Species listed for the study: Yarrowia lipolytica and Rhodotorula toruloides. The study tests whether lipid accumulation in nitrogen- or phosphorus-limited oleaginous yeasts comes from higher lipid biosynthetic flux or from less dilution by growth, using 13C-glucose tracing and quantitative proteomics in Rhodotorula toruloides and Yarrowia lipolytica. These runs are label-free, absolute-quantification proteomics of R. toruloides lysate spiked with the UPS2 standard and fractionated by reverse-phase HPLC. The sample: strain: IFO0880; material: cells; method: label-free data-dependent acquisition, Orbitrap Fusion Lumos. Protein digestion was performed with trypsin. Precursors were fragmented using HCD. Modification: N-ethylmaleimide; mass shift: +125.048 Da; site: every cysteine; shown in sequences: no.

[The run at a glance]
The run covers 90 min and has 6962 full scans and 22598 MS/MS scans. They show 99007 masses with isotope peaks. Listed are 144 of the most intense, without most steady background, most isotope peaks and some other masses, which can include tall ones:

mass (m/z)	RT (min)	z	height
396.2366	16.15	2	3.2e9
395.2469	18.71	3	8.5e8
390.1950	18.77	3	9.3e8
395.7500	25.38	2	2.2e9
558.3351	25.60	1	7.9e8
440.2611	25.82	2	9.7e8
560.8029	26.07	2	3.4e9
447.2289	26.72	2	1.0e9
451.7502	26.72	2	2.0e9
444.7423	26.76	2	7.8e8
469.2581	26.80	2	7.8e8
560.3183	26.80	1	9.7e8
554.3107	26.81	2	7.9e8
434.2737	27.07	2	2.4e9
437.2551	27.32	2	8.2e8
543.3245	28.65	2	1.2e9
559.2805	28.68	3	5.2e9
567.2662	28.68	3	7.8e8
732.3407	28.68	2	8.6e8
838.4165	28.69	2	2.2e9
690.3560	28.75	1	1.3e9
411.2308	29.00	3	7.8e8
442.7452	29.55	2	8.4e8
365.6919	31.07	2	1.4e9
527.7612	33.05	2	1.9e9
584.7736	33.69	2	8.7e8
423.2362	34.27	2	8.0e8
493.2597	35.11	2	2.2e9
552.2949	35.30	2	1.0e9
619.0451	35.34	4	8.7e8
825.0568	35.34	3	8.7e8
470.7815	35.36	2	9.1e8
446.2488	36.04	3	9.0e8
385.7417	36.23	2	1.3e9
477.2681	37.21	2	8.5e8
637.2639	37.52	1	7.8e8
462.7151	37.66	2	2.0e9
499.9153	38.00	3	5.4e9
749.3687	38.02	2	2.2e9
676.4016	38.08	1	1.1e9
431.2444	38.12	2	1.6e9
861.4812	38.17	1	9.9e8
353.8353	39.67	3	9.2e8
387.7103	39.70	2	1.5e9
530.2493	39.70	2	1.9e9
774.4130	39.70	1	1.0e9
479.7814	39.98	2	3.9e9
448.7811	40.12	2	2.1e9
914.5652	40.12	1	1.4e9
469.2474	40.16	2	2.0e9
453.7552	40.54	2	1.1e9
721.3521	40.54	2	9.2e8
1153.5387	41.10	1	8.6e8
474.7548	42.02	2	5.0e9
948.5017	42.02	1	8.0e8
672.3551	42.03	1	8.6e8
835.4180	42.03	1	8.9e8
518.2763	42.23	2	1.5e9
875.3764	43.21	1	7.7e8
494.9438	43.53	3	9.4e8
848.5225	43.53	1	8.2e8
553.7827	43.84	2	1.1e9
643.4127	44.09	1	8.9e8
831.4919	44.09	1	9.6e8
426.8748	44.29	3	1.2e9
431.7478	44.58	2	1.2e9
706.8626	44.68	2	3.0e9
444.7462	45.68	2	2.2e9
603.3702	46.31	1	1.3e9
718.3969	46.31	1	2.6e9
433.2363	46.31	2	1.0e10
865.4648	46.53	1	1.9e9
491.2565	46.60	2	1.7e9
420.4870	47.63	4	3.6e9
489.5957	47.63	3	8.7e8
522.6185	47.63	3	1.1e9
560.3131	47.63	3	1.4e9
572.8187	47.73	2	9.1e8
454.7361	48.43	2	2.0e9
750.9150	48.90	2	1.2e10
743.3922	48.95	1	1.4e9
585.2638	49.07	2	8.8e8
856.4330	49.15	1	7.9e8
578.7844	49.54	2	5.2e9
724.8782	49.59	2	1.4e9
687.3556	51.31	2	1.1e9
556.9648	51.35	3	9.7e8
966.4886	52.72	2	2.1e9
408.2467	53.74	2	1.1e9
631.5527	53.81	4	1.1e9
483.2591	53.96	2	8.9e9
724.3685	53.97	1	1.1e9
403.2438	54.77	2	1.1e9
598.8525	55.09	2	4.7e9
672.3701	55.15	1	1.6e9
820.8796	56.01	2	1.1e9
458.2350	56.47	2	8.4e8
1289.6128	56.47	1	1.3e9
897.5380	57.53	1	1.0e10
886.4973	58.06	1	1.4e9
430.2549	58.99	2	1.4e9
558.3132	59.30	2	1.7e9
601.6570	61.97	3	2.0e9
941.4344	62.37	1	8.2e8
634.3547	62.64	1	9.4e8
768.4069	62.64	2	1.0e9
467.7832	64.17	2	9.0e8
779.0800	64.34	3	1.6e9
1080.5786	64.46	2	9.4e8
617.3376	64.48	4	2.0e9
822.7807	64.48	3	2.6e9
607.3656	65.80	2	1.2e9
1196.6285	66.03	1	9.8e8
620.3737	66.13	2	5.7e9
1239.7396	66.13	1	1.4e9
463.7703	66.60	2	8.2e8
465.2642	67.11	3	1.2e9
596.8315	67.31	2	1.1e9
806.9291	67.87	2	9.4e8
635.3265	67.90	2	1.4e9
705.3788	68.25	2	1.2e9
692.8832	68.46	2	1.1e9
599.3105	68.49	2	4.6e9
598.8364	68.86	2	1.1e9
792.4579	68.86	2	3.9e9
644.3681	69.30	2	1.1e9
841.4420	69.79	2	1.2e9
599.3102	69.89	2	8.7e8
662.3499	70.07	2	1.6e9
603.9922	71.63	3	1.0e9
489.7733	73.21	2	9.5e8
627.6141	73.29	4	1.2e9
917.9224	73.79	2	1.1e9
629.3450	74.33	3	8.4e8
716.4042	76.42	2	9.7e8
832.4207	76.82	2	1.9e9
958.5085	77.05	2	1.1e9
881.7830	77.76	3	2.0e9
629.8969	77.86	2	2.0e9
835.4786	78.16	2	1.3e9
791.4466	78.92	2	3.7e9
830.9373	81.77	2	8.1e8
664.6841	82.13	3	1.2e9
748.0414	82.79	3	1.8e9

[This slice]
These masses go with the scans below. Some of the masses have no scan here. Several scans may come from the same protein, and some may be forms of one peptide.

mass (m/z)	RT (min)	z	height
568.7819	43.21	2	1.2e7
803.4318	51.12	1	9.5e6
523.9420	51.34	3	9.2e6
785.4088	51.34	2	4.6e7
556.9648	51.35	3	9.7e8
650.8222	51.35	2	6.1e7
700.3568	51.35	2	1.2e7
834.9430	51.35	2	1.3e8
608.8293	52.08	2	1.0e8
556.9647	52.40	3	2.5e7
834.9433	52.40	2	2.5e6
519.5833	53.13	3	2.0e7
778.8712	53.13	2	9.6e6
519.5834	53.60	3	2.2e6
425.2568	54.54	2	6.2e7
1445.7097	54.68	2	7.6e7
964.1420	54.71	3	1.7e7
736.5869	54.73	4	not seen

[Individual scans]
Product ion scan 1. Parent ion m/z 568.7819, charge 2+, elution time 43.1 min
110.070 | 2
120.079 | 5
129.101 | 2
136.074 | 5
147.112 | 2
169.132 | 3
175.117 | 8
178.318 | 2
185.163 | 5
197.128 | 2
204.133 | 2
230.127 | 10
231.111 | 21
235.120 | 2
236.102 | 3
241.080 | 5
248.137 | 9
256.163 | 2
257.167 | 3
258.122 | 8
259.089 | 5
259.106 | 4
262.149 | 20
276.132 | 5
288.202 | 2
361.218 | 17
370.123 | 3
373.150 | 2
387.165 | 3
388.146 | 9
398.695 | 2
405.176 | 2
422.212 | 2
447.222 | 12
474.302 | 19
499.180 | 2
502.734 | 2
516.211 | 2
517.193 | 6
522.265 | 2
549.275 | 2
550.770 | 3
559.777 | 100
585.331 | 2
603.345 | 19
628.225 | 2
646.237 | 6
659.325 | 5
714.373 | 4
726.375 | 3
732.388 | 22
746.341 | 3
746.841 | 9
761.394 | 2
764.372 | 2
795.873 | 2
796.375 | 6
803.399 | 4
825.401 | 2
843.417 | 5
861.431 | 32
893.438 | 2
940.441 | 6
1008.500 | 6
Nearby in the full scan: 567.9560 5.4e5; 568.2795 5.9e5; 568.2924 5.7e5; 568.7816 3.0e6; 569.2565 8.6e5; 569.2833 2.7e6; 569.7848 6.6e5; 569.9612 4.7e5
Plausible peptides:
1. QFQ(deam)EELVSR (prob. 0.99)
From: Citrate synthase (FGENESH: predicted gene_15.241, A0A0K3CN89)
Ions assigned:
120.079	imm F
175.117	y1+
248.137	a2+
258.122	b2-H2O+
259.106	b2-NH3+
262.149	y2+
276.132	b2+
361.218	y3+
387.165	b3-H2O+
388.146	b3-NH3+
405.176	b3+
422.212	y7-H2O++
474.302	y4+
516.211	b4-H2O+
517.193	b4-NH3+
559.777	prec-H2O++
585.331	y5-H2O+
603.345	y5+
646.237	b5-NH3+
714.373	y6-H2O+
732.388	y6+
843.417	y7-H2O+
861.431	y7+
1008.500	y8+

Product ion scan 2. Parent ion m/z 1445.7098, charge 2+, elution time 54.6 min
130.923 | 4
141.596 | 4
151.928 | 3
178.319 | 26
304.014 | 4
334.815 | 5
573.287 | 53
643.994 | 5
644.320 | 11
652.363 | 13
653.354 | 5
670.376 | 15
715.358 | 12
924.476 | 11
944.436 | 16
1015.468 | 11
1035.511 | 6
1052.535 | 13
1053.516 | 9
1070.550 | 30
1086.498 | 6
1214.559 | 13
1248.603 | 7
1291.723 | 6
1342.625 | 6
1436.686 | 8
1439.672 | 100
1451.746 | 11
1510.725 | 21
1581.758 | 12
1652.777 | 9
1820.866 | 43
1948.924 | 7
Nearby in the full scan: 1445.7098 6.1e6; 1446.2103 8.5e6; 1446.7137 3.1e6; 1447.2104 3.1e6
Plausible peptides:
1. ELLTNVGSGAGAPAAAAPGAGAAAGGDAAPAEEK (prob. 0.90)
From: 60S acidic ribosomal protein p1 (Rt10032_c08g3468, A0A511KGF2)
Ions assigned:
573.287	y5+
644.320	y6+
652.363	b6-H2O+
653.354	b6-NH3+
670.376	b6+
715.358	y7+
924.476	b10-H2O+
944.436	y10+
1015.468	y11+
1052.535	b12-H2O+
1053.516	b12-NH3+
1070.550	b12+
1086.498	y12+
1214.559	y14+
1342.625	y16+
1436.686	prec-H2O++
1439.672	y17+
1451.746	b17+
1510.725	y18+
1581.758	y19+
1652.777	y20+
1820.866	y22+
1948.924	y24+

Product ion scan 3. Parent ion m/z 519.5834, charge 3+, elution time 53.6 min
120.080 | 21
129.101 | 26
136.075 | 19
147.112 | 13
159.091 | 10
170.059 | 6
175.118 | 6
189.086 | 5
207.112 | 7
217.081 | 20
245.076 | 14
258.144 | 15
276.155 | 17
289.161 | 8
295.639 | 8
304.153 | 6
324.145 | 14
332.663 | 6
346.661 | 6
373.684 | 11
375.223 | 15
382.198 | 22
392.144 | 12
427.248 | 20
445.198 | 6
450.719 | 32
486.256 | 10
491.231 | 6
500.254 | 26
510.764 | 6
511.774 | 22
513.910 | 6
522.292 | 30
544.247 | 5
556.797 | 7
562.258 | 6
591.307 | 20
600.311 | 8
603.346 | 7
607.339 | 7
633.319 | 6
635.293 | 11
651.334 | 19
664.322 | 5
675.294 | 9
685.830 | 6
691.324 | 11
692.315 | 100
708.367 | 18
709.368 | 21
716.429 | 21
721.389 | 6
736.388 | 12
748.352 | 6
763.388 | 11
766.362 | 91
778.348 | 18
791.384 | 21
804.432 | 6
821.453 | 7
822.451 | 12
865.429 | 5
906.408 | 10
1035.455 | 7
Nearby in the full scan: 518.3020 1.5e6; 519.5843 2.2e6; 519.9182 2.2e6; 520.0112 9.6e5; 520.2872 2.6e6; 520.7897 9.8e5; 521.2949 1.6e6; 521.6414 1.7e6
Plausible peptides:
1. WREYGVDEFVEK (prob. 0.99)
From: Nucleoporin nup189 (FGENESH: predicted gene_14.92, A0A0K3CTW7)
Ions assigned:
120.080	imm F
129.101	y1-H2O+
136.075	imm Y
147.112	y1+
159.091	imm W
217.081	int. DE-CO
245.076	int. DE
258.144	y2-H2O+
276.155	y2+
346.661	b5++
375.223	y3+
392.144	int. DEF
445.198	b7-NH3++
513.910	prec-NH3+++
522.292	y4+
633.319	y5-H2O+
635.293	b4+
651.334	y5+
664.322	a5+
675.294	b5-NH3+
685.830	y11++
692.315	b5+
748.352	y6-H2O+
763.388	a6+
766.362	y6+
791.384	b6+
865.429	y7+
906.408	b7+
1035.455	b8+

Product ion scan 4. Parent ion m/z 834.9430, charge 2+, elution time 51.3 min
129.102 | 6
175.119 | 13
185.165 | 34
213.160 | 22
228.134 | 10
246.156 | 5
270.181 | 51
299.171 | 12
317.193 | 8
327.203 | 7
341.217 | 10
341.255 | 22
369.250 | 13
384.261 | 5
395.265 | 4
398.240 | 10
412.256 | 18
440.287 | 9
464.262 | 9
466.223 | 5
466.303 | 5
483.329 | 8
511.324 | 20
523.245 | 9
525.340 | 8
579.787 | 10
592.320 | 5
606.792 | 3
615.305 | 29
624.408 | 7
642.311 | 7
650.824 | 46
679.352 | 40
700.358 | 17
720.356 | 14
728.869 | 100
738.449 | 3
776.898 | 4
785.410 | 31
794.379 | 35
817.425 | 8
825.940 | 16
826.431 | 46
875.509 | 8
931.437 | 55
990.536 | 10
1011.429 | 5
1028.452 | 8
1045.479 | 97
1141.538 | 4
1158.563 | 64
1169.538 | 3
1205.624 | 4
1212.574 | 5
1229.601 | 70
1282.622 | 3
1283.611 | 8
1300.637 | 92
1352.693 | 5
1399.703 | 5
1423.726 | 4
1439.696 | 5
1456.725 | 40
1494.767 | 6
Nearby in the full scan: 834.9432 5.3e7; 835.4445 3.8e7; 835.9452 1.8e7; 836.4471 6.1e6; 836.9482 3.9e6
Plausible peptides:
1. VIGVAALNHDSQFAAR (prob. 0.99)
From: Citrate synthase (FGENESH: predicted gene_15.241, A0A0K3CN89)
Ions assigned:
175.119	y1+
185.165	a2+
213.160	b2+
228.134	int. LN
246.156	y2+
270.181	b3+
299.171	int. ALN
317.193	y3+
341.217	int. IGVA
341.255	a4+
369.250	b4+
440.287	b5+
464.262	y4+
466.223	y8++
483.329	a6+
511.324	b6+
523.245	y9++
579.787	y10++
592.320	y5+
606.792	y11-NH3++
615.305	y11++
624.408	b7+
642.311	y12-NH3++
650.824	y12++
679.352	y6+
700.358	y13++
720.356	y14-NH3++
728.869	y14++
738.449	b8+
776.898	y15-NH3++
785.410	y15++
794.379	y7+
825.940	prec-H2O++
826.431	prec-NH3++
875.509	b9+
931.437	y8+
990.536	b10+
1028.452	y9-NH3+
1045.479	y9+
1141.538	y10-NH3+
1158.563	y10+
1205.624	b12+
1212.574	y11-NH3+
1229.601	y11+
1282.622	y12-H2O+
1283.611	y12-NH3+
1300.637	y12+
1352.693	b13+
1399.703	y13+
1423.726	b14+
1439.696	y14-NH3+
1456.725	y14+
1494.767	b15+

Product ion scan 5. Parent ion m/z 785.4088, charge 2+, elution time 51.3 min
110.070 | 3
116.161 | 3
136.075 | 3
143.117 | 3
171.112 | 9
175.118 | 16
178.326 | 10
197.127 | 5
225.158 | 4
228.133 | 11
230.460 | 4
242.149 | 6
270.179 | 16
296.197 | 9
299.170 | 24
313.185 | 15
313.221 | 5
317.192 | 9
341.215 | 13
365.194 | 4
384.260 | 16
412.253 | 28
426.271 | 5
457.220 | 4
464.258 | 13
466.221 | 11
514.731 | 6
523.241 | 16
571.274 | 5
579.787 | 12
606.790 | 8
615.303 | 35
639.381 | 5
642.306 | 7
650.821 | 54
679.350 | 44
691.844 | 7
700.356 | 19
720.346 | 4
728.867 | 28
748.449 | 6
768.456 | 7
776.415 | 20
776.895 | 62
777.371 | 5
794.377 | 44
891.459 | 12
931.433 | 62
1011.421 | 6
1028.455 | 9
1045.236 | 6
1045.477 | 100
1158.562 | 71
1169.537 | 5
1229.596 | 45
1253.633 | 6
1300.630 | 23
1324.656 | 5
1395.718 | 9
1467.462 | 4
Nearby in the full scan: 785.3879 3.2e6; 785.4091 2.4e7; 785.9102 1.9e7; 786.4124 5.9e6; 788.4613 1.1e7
Compared with scan 4, the neutral mass is about 99.07 Da lighter. The two peak together, so the shorter may have broken off the longer in the ion source. Recurring here: that scan's y10+, y10++, y11+, y11++, y12+, y12++, y13++ and y14++. Shifted by that mass: that scan's b3+ to 171.112 (b2+ here), b4+ to 270.179 (b3+ here), b5+ to 341.215 (b4+ here), b6+ to 412.253 (b5+ here), b8+ to 639.381 (b7+ here).
Plausible peptides:
1. IGVAALNHDSQFAAR (prob. 0.99)
From: Citrate synthase (FGENESH: predicted gene_15.241, A0A0K3CN89)
Ions assigned:
110.070	imm H
143.117	a2+
171.112	b2+
175.118	y1+
228.133	int. LN
242.149	int. VAA
270.179	b3+
299.170	int. ALN
313.221	a4+
317.192	y3+
341.215	b4+
365.194	int. LNH
384.260	a5+
412.253	b5+
457.220	y8-H2O++
464.258	y4+
466.221	y8++
514.731	y9-NH3++
523.241	y9++
571.274	y10-NH3++
579.787	y10++
606.790	y11-NH3++
615.303	y11++
639.381	b7+
642.306	y12-NH3++
650.821	y12++
679.350	y6+
691.844	y13-NH3++
700.356	y13++
720.346	y14-NH3++
728.867	y14++
776.895	prec-NH3++
794.377	y7+
891.459	b9+
931.433	y8+
1028.455	y9-NH3+
1045.477	y9+
1158.562	y10+
1229.596	y11+
1253.633	b12+
1300.630	y12+
1324.656	b13+

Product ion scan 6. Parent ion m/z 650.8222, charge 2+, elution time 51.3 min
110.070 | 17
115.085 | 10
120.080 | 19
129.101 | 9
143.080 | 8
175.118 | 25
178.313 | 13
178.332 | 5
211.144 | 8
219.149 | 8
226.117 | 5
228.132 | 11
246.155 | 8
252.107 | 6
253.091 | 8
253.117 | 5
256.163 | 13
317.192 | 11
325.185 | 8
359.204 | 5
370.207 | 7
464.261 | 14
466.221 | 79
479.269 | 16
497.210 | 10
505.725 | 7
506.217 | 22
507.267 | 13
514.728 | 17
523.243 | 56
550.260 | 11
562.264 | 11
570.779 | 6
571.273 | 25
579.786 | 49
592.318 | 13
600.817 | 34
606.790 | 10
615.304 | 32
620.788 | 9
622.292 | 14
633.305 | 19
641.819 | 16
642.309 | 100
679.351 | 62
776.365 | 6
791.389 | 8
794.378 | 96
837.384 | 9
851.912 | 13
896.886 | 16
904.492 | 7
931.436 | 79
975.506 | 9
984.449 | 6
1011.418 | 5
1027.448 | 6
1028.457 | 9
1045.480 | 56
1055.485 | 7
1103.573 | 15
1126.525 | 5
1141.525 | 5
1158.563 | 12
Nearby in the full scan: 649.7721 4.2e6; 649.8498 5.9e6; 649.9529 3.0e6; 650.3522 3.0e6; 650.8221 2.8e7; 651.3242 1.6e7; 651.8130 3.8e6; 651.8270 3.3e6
Against scan 5, the neutral mass is about 269.17 Da lighter. The two peak together, so the shorter may have broken off the longer in the ion source. The peaks in common include scan 5's y7+, y8+, y8++, y9+, y9++, y10+, y10++ and y11++. Shifted by that mass: that scan's b5+ to 143.080 (b2+ here), b7+ to 370.207 (b4+ here), b9+ to 622.292 (b6+ here), b12+ to 984.449 (b9+ here), b13+ to 1055.485 (b10+ here).
Plausible peptides:
1. AALNHDSQFAAR (prob. 0.99)
From: Citrate synthase (FGENESH: predicted gene_15.241, A0A0K3CN89)
Ions assigned:
110.070	imm H
115.085	a2+
120.080	imm F
143.080	b2+
175.118	y1+
228.132	int. LN
246.155	y2+
252.107	int. NH
253.091	int. HD
256.163	b3+
317.192	y3+
370.207	b4+
464.261	y4+
466.221	y8++
479.269	a5+
507.267	b5+
514.728	y9-NH3++
523.243	y9++
570.779	y10-H2O++
571.273	y10-NH3++
579.786	y10++
592.318	y5+
606.790	y11-NH3++
615.304	y11++
622.292	b6+
641.819	prec-H2O++
642.309	prec-NH3++
679.351	y6+
776.365	y7-H2O+
794.378	y7+
837.384	b8+
931.436	y8+
984.449	b9+
1028.457	y9-NH3+
1045.480	y9+
1055.485	b10+
1126.525	b11+
1141.525	y10-NH3+
1158.563	y10+

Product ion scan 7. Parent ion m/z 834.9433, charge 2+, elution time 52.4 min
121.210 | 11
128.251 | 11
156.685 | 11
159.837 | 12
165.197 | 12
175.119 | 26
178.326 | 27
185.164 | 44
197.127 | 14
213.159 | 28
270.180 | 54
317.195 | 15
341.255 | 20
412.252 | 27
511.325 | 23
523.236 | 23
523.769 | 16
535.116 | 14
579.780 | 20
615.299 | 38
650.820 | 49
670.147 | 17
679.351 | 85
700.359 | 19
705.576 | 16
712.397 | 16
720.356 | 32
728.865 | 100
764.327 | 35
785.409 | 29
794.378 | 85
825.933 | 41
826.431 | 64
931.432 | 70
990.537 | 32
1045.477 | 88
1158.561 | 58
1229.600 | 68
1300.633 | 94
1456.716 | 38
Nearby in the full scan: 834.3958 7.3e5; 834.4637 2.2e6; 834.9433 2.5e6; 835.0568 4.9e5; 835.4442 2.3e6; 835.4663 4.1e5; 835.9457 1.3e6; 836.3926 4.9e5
The same precursor as scan 4. Recurring here: that scan's y11+, y11++, y12+, y12++, y13++, y14+, y14++ and y15++.
Plausible peptides:
1. VIGVAALNHDSQFAAR (prob. 0.99)
From: Citrate synthase (FGENESH: predicted gene_15.241, A0A0K3CN89)
Ions assigned:
175.119	y1+
185.164	a2+
213.159	b2+
270.180	b3+
317.195	y3+
511.325	b6+
523.236	y9++
579.780	y10++
615.299	y11++
650.820	y12++
679.351	y6+
700.359	y13++
720.356	y14-NH3++
728.865	y14++
785.409	y15++
794.378	y7+
825.933	prec-H2O++
826.431	prec-NH3++
931.432	y8+
990.537	b10+
1045.477	y9+
1158.561	y10+
1229.600	y11+
1300.633	y12+
1456.716	y14+

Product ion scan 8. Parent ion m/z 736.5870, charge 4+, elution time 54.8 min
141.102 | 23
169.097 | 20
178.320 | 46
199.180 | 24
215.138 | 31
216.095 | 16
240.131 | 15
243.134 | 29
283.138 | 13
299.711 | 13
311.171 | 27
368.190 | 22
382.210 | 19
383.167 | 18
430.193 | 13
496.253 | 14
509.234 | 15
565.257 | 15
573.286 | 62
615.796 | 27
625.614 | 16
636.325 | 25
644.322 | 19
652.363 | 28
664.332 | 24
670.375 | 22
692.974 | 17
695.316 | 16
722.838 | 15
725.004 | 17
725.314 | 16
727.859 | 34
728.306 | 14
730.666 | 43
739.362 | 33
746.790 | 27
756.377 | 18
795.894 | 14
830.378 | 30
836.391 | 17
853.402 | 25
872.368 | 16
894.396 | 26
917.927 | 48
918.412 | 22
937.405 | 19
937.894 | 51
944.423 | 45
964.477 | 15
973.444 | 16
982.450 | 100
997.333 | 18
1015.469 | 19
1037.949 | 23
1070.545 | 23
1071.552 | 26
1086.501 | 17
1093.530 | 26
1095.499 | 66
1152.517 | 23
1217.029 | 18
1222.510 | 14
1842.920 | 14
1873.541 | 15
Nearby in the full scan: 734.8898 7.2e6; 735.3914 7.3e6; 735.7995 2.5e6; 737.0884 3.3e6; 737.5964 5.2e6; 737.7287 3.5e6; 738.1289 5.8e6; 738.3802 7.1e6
Plausible peptides: unassigned

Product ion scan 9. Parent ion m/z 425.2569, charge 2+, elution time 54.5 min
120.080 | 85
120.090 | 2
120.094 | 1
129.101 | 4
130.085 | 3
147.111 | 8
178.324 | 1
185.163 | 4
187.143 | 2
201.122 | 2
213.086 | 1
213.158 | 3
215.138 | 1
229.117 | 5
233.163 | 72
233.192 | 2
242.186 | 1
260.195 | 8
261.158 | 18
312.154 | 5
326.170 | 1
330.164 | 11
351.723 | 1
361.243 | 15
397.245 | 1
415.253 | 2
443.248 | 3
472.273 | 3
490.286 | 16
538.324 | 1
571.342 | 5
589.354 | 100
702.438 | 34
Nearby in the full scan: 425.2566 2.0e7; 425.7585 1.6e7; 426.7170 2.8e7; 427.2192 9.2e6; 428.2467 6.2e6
Plausible peptides:
1. FLVETLK (prob. 0.99)
From: Nucleoporin nup189 (FGENESH: predicted gene_14.92, A0A0K3CTW7)
Ions assigned:
120.080	imm F
129.101	y1-H2O+
130.085	y1-NH3+
147.111	y1+
185.163	int. LV-CO
187.143	int. TL-CO
201.122	int. VE-CO
213.158	int. LV
215.138	int. TL
229.117	int. VE
233.163	a2+
242.186	y2-H2O+
260.195	y2+
261.158	b2+
312.154	int. VET-H2O
330.164	int. VET
351.723	y6++
361.243	y3+
443.248	int. LVET
472.273	y4-H2O+
490.286	y4+
571.342	y5-H2O+
589.354	y5+
702.438	y6+

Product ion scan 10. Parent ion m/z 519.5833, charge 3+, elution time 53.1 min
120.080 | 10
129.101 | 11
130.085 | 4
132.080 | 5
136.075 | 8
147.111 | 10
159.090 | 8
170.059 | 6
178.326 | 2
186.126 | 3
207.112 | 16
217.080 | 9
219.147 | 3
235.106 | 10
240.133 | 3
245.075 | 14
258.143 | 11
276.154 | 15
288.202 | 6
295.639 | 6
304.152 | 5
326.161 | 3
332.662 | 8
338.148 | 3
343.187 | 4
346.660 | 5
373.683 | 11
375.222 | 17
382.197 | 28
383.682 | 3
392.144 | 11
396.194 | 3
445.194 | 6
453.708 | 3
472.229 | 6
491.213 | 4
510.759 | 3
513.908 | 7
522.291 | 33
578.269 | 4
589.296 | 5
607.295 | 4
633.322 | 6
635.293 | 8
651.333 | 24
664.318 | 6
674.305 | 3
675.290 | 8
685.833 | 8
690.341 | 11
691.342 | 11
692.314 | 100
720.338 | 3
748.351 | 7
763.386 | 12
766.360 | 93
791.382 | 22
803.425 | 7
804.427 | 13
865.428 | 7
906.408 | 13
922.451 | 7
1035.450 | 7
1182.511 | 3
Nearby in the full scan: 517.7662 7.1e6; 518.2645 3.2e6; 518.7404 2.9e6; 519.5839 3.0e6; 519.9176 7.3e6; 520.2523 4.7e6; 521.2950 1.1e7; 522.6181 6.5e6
The same precursor as scan 3 and at about the same time. The peaks in common include that scan's y1+, y2+, y3+, y4+, y5+, y6+, y7+ and y11++.
Plausible peptides:
1. WREYGVDEFVEK (prob. 0.99)
From: Nucleoporin nup189 (FGENESH: predicted gene_14.92, A0A0K3CTW7)
Ions assigned:
120.080	imm F
129.101	y1-H2O+
130.085	y1-NH3+
136.075	imm Y
147.111	y1+
159.090	imm W
217.080	int. DE-CO
245.075	int. DE
258.143	y2-H2O+
276.154	y2+
326.161	b2-NH3+
338.148	b5-NH3++
343.187	b2+
346.660	b5++
375.222	y3+
383.682	y6++
392.144	int. DEF
396.194	b6++
445.194	b7-NH3++
453.708	b7++
472.229	b3+
491.213	int. VDEF
513.908	prec-NH3+++
522.291	y4+
607.295	a4+
633.322	y5-H2O+
635.293	b4+
651.333	y5+
664.318	a5+
674.305	b5-H2O+
675.290	b5-NH3+
685.833	y11++
692.314	b5+
748.351	y6-H2O+
763.386	a6+
766.360	y6+
791.382	b6+
865.428	y7+
906.408	b7+
922.451	y8+
1035.450	b8+
1182.511	b9+

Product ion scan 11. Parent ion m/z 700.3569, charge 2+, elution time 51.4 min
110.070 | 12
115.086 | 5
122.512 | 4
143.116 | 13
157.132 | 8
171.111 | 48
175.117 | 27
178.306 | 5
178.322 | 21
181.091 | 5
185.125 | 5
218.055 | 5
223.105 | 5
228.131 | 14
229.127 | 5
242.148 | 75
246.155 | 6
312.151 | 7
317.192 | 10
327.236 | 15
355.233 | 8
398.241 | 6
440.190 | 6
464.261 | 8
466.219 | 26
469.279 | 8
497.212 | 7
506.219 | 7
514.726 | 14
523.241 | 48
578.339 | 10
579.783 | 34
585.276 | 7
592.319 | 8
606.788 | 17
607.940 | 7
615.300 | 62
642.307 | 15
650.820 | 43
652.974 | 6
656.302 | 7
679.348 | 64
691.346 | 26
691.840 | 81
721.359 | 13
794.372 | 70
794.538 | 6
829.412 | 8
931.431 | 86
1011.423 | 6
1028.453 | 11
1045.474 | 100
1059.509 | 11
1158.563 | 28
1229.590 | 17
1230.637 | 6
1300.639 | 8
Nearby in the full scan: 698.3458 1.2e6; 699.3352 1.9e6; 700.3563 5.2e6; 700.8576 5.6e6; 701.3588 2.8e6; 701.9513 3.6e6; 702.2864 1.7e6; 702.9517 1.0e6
Relative to scan 6, this peptide measures about 99.07 Da heavier. The two peak together, so the shorter may have broken off the longer in the ion source. The peaks in common include scan 6's y7+, y8+, y8++, y9+, y9++, y10+, y10++ and y11++. Moved by the same mass: scan 6's b2+ to 242.148 (b3+ here), b3+ to 355.233 (b4+ here), b4+ to 469.279 (b5+ here), b6+ to 721.359 (b7+ here).
Plausible peptides:
1. VAALNHDSQFAAR (prob. 0.99)
From: Citrate synthase (FGENESH: predicted gene_15.241, A0A0K3CN89)
Ions assigned:
110.070	imm H
143.116	a2+
157.132	int. AL-CO
171.111	b2+
175.117	y1+
185.125	int. AL
228.131	int. LN
229.127	y2-NH3+
242.148	b3+
246.155	y2+
317.192	y3+
327.236	a4+
355.233	b4+
464.261	y4+
466.219	y8++
469.279	b5+
514.726	y9-NH3++
523.241	y9++
579.783	y10++
592.319	y5+
606.788	y11-NH3++
615.300	y11++
642.307	y12-NH3++
650.820	y12++
679.348	y6+
691.346	prec-H2O++
691.840	prec-NH3++
721.359	b7+
794.372	y7+
931.431	y8+
1028.453	y9-NH3+
1045.474	y9+
1158.563	y10+
1229.590	y11+
1300.639	y12+

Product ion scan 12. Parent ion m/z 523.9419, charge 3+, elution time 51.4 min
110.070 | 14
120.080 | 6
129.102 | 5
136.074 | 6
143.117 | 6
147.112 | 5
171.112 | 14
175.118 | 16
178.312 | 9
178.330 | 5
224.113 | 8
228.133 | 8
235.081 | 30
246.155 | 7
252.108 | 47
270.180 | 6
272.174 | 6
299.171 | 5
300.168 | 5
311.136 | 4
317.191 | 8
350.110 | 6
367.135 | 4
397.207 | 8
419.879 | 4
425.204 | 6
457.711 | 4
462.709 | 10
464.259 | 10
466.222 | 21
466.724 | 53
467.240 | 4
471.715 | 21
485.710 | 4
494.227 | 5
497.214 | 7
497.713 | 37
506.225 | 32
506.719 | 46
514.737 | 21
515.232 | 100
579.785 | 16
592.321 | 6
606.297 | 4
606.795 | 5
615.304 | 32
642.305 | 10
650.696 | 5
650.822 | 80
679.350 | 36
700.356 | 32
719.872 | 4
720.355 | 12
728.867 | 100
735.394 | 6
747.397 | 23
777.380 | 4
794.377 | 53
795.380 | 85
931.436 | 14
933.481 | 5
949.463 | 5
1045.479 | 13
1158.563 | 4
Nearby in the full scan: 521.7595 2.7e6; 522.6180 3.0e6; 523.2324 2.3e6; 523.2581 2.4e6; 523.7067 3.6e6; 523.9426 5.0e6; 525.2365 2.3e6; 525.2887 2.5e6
Same neutral mass as scan 5, at another charge and at about the same time. Shared peaks include scan 5's y8++, y9+, y10+, y10++, y11++, y12++, y13++ and y14++.
Plausible peptides:
1. IGVAALNHDSQFAAR (prob. 0.99)
From: Citrate synthase (FGENESH: predicted gene_15.241, A0A0K3CN89)
Ions assigned:
110.070	imm H
120.080	imm F
143.117	a2+
171.112	b2+
175.118	y1+
224.113	int. NH-CO
228.133	int. LN
246.155	y2+
252.108	int. NH
270.180	b3+
299.171	int. ALN
300.168	y3-NH3+
317.191	y3+
367.135	int. NHD
457.711	y8-NH3++
464.259	y4+
466.222	y8++
467.240	y13+++
579.785	y10++
592.321	y5+
606.297	y11-H2O++
606.795	y11-NH3++
615.304	y11++
642.305	y12-NH3++
650.822	y12++
679.350	y6+
700.356	y13++
720.355	y14-NH3++
728.867	y14++
794.377	y7+
931.436	y8+
1045.479	y9+
1158.563	y10+

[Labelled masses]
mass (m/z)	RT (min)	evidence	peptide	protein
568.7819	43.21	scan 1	QFQ(deam)EELVSR	Citrate synthase (A0A0K3CN89)
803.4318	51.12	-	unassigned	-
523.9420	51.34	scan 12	IGVAALNHDSQFAAR	Citrate synthase (A0A0K3CN89)
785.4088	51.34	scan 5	IGVAALNHDSQFAAR	Citrate synthase (A0A0K3CN89)
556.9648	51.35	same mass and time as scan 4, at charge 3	VIGVAALNHDSQFAAR	Citrate synthase (A0A0K3CN89)
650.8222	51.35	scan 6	AALNHDSQFAAR	Citrate synthase (A0A0K3CN89)
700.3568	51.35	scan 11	VAALNHDSQFAAR	Citrate synthase (A0A0K3CN89)
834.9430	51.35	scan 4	VIGVAALNHDSQFAAR	Citrate synthase (A0A0K3CN89)
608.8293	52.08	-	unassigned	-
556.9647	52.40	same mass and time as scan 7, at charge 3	VIGVAALNHDSQFAAR	Citrate synthase (A0A0K3CN89)
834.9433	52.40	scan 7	VIGVAALNHDSQFAAR	Citrate synthase (A0A0K3CN89)
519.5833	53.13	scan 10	WREYGVDEFVEK	Nucleoporin nup189 (A0A0K3CTW7)
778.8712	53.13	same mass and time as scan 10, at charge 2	WREYGVDEFVEK	Nucleoporin nup189 (A0A0K3CTW7)
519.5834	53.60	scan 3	WREYGVDEFVEK	Nucleoporin nup189 (A0A0K3CTW7)
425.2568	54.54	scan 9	FLVETLK	Nucleoporin nup189 (A0A0K3CTW7)
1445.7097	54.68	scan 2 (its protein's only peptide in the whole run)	ELLTNVGSGAGAPAAAAPGAGAAAGGDAAPAEEK	60S acidic ribosomal protein p1 (A0A511KGF2) (rests on one peptide)
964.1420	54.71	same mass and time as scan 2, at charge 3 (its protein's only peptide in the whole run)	ELLTNVGSGAGAPAAAAPGAGAAAGGDAAPAEEK	60S acidic ribosomal protein p1 (A0A511KGF2) (rests on one peptide)
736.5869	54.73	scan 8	unassigned	-

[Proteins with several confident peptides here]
- Scans 1, 4, 5, 6, 7, 11 and 12: 5 peptides of Citrate synthase (FGENESH: predicted gene_15.241, A0A0K3CN89). These scans cover residues 127-135 and 160-175 of its 457 residues.
- Scans 3, 9 and 10: 2 peptides of Nucleoporin nup189 (FGENESH: predicted gene_14.92, A0A0K3CTW7). These scans cover residues 509-520 and 765-771 of its 982 residues.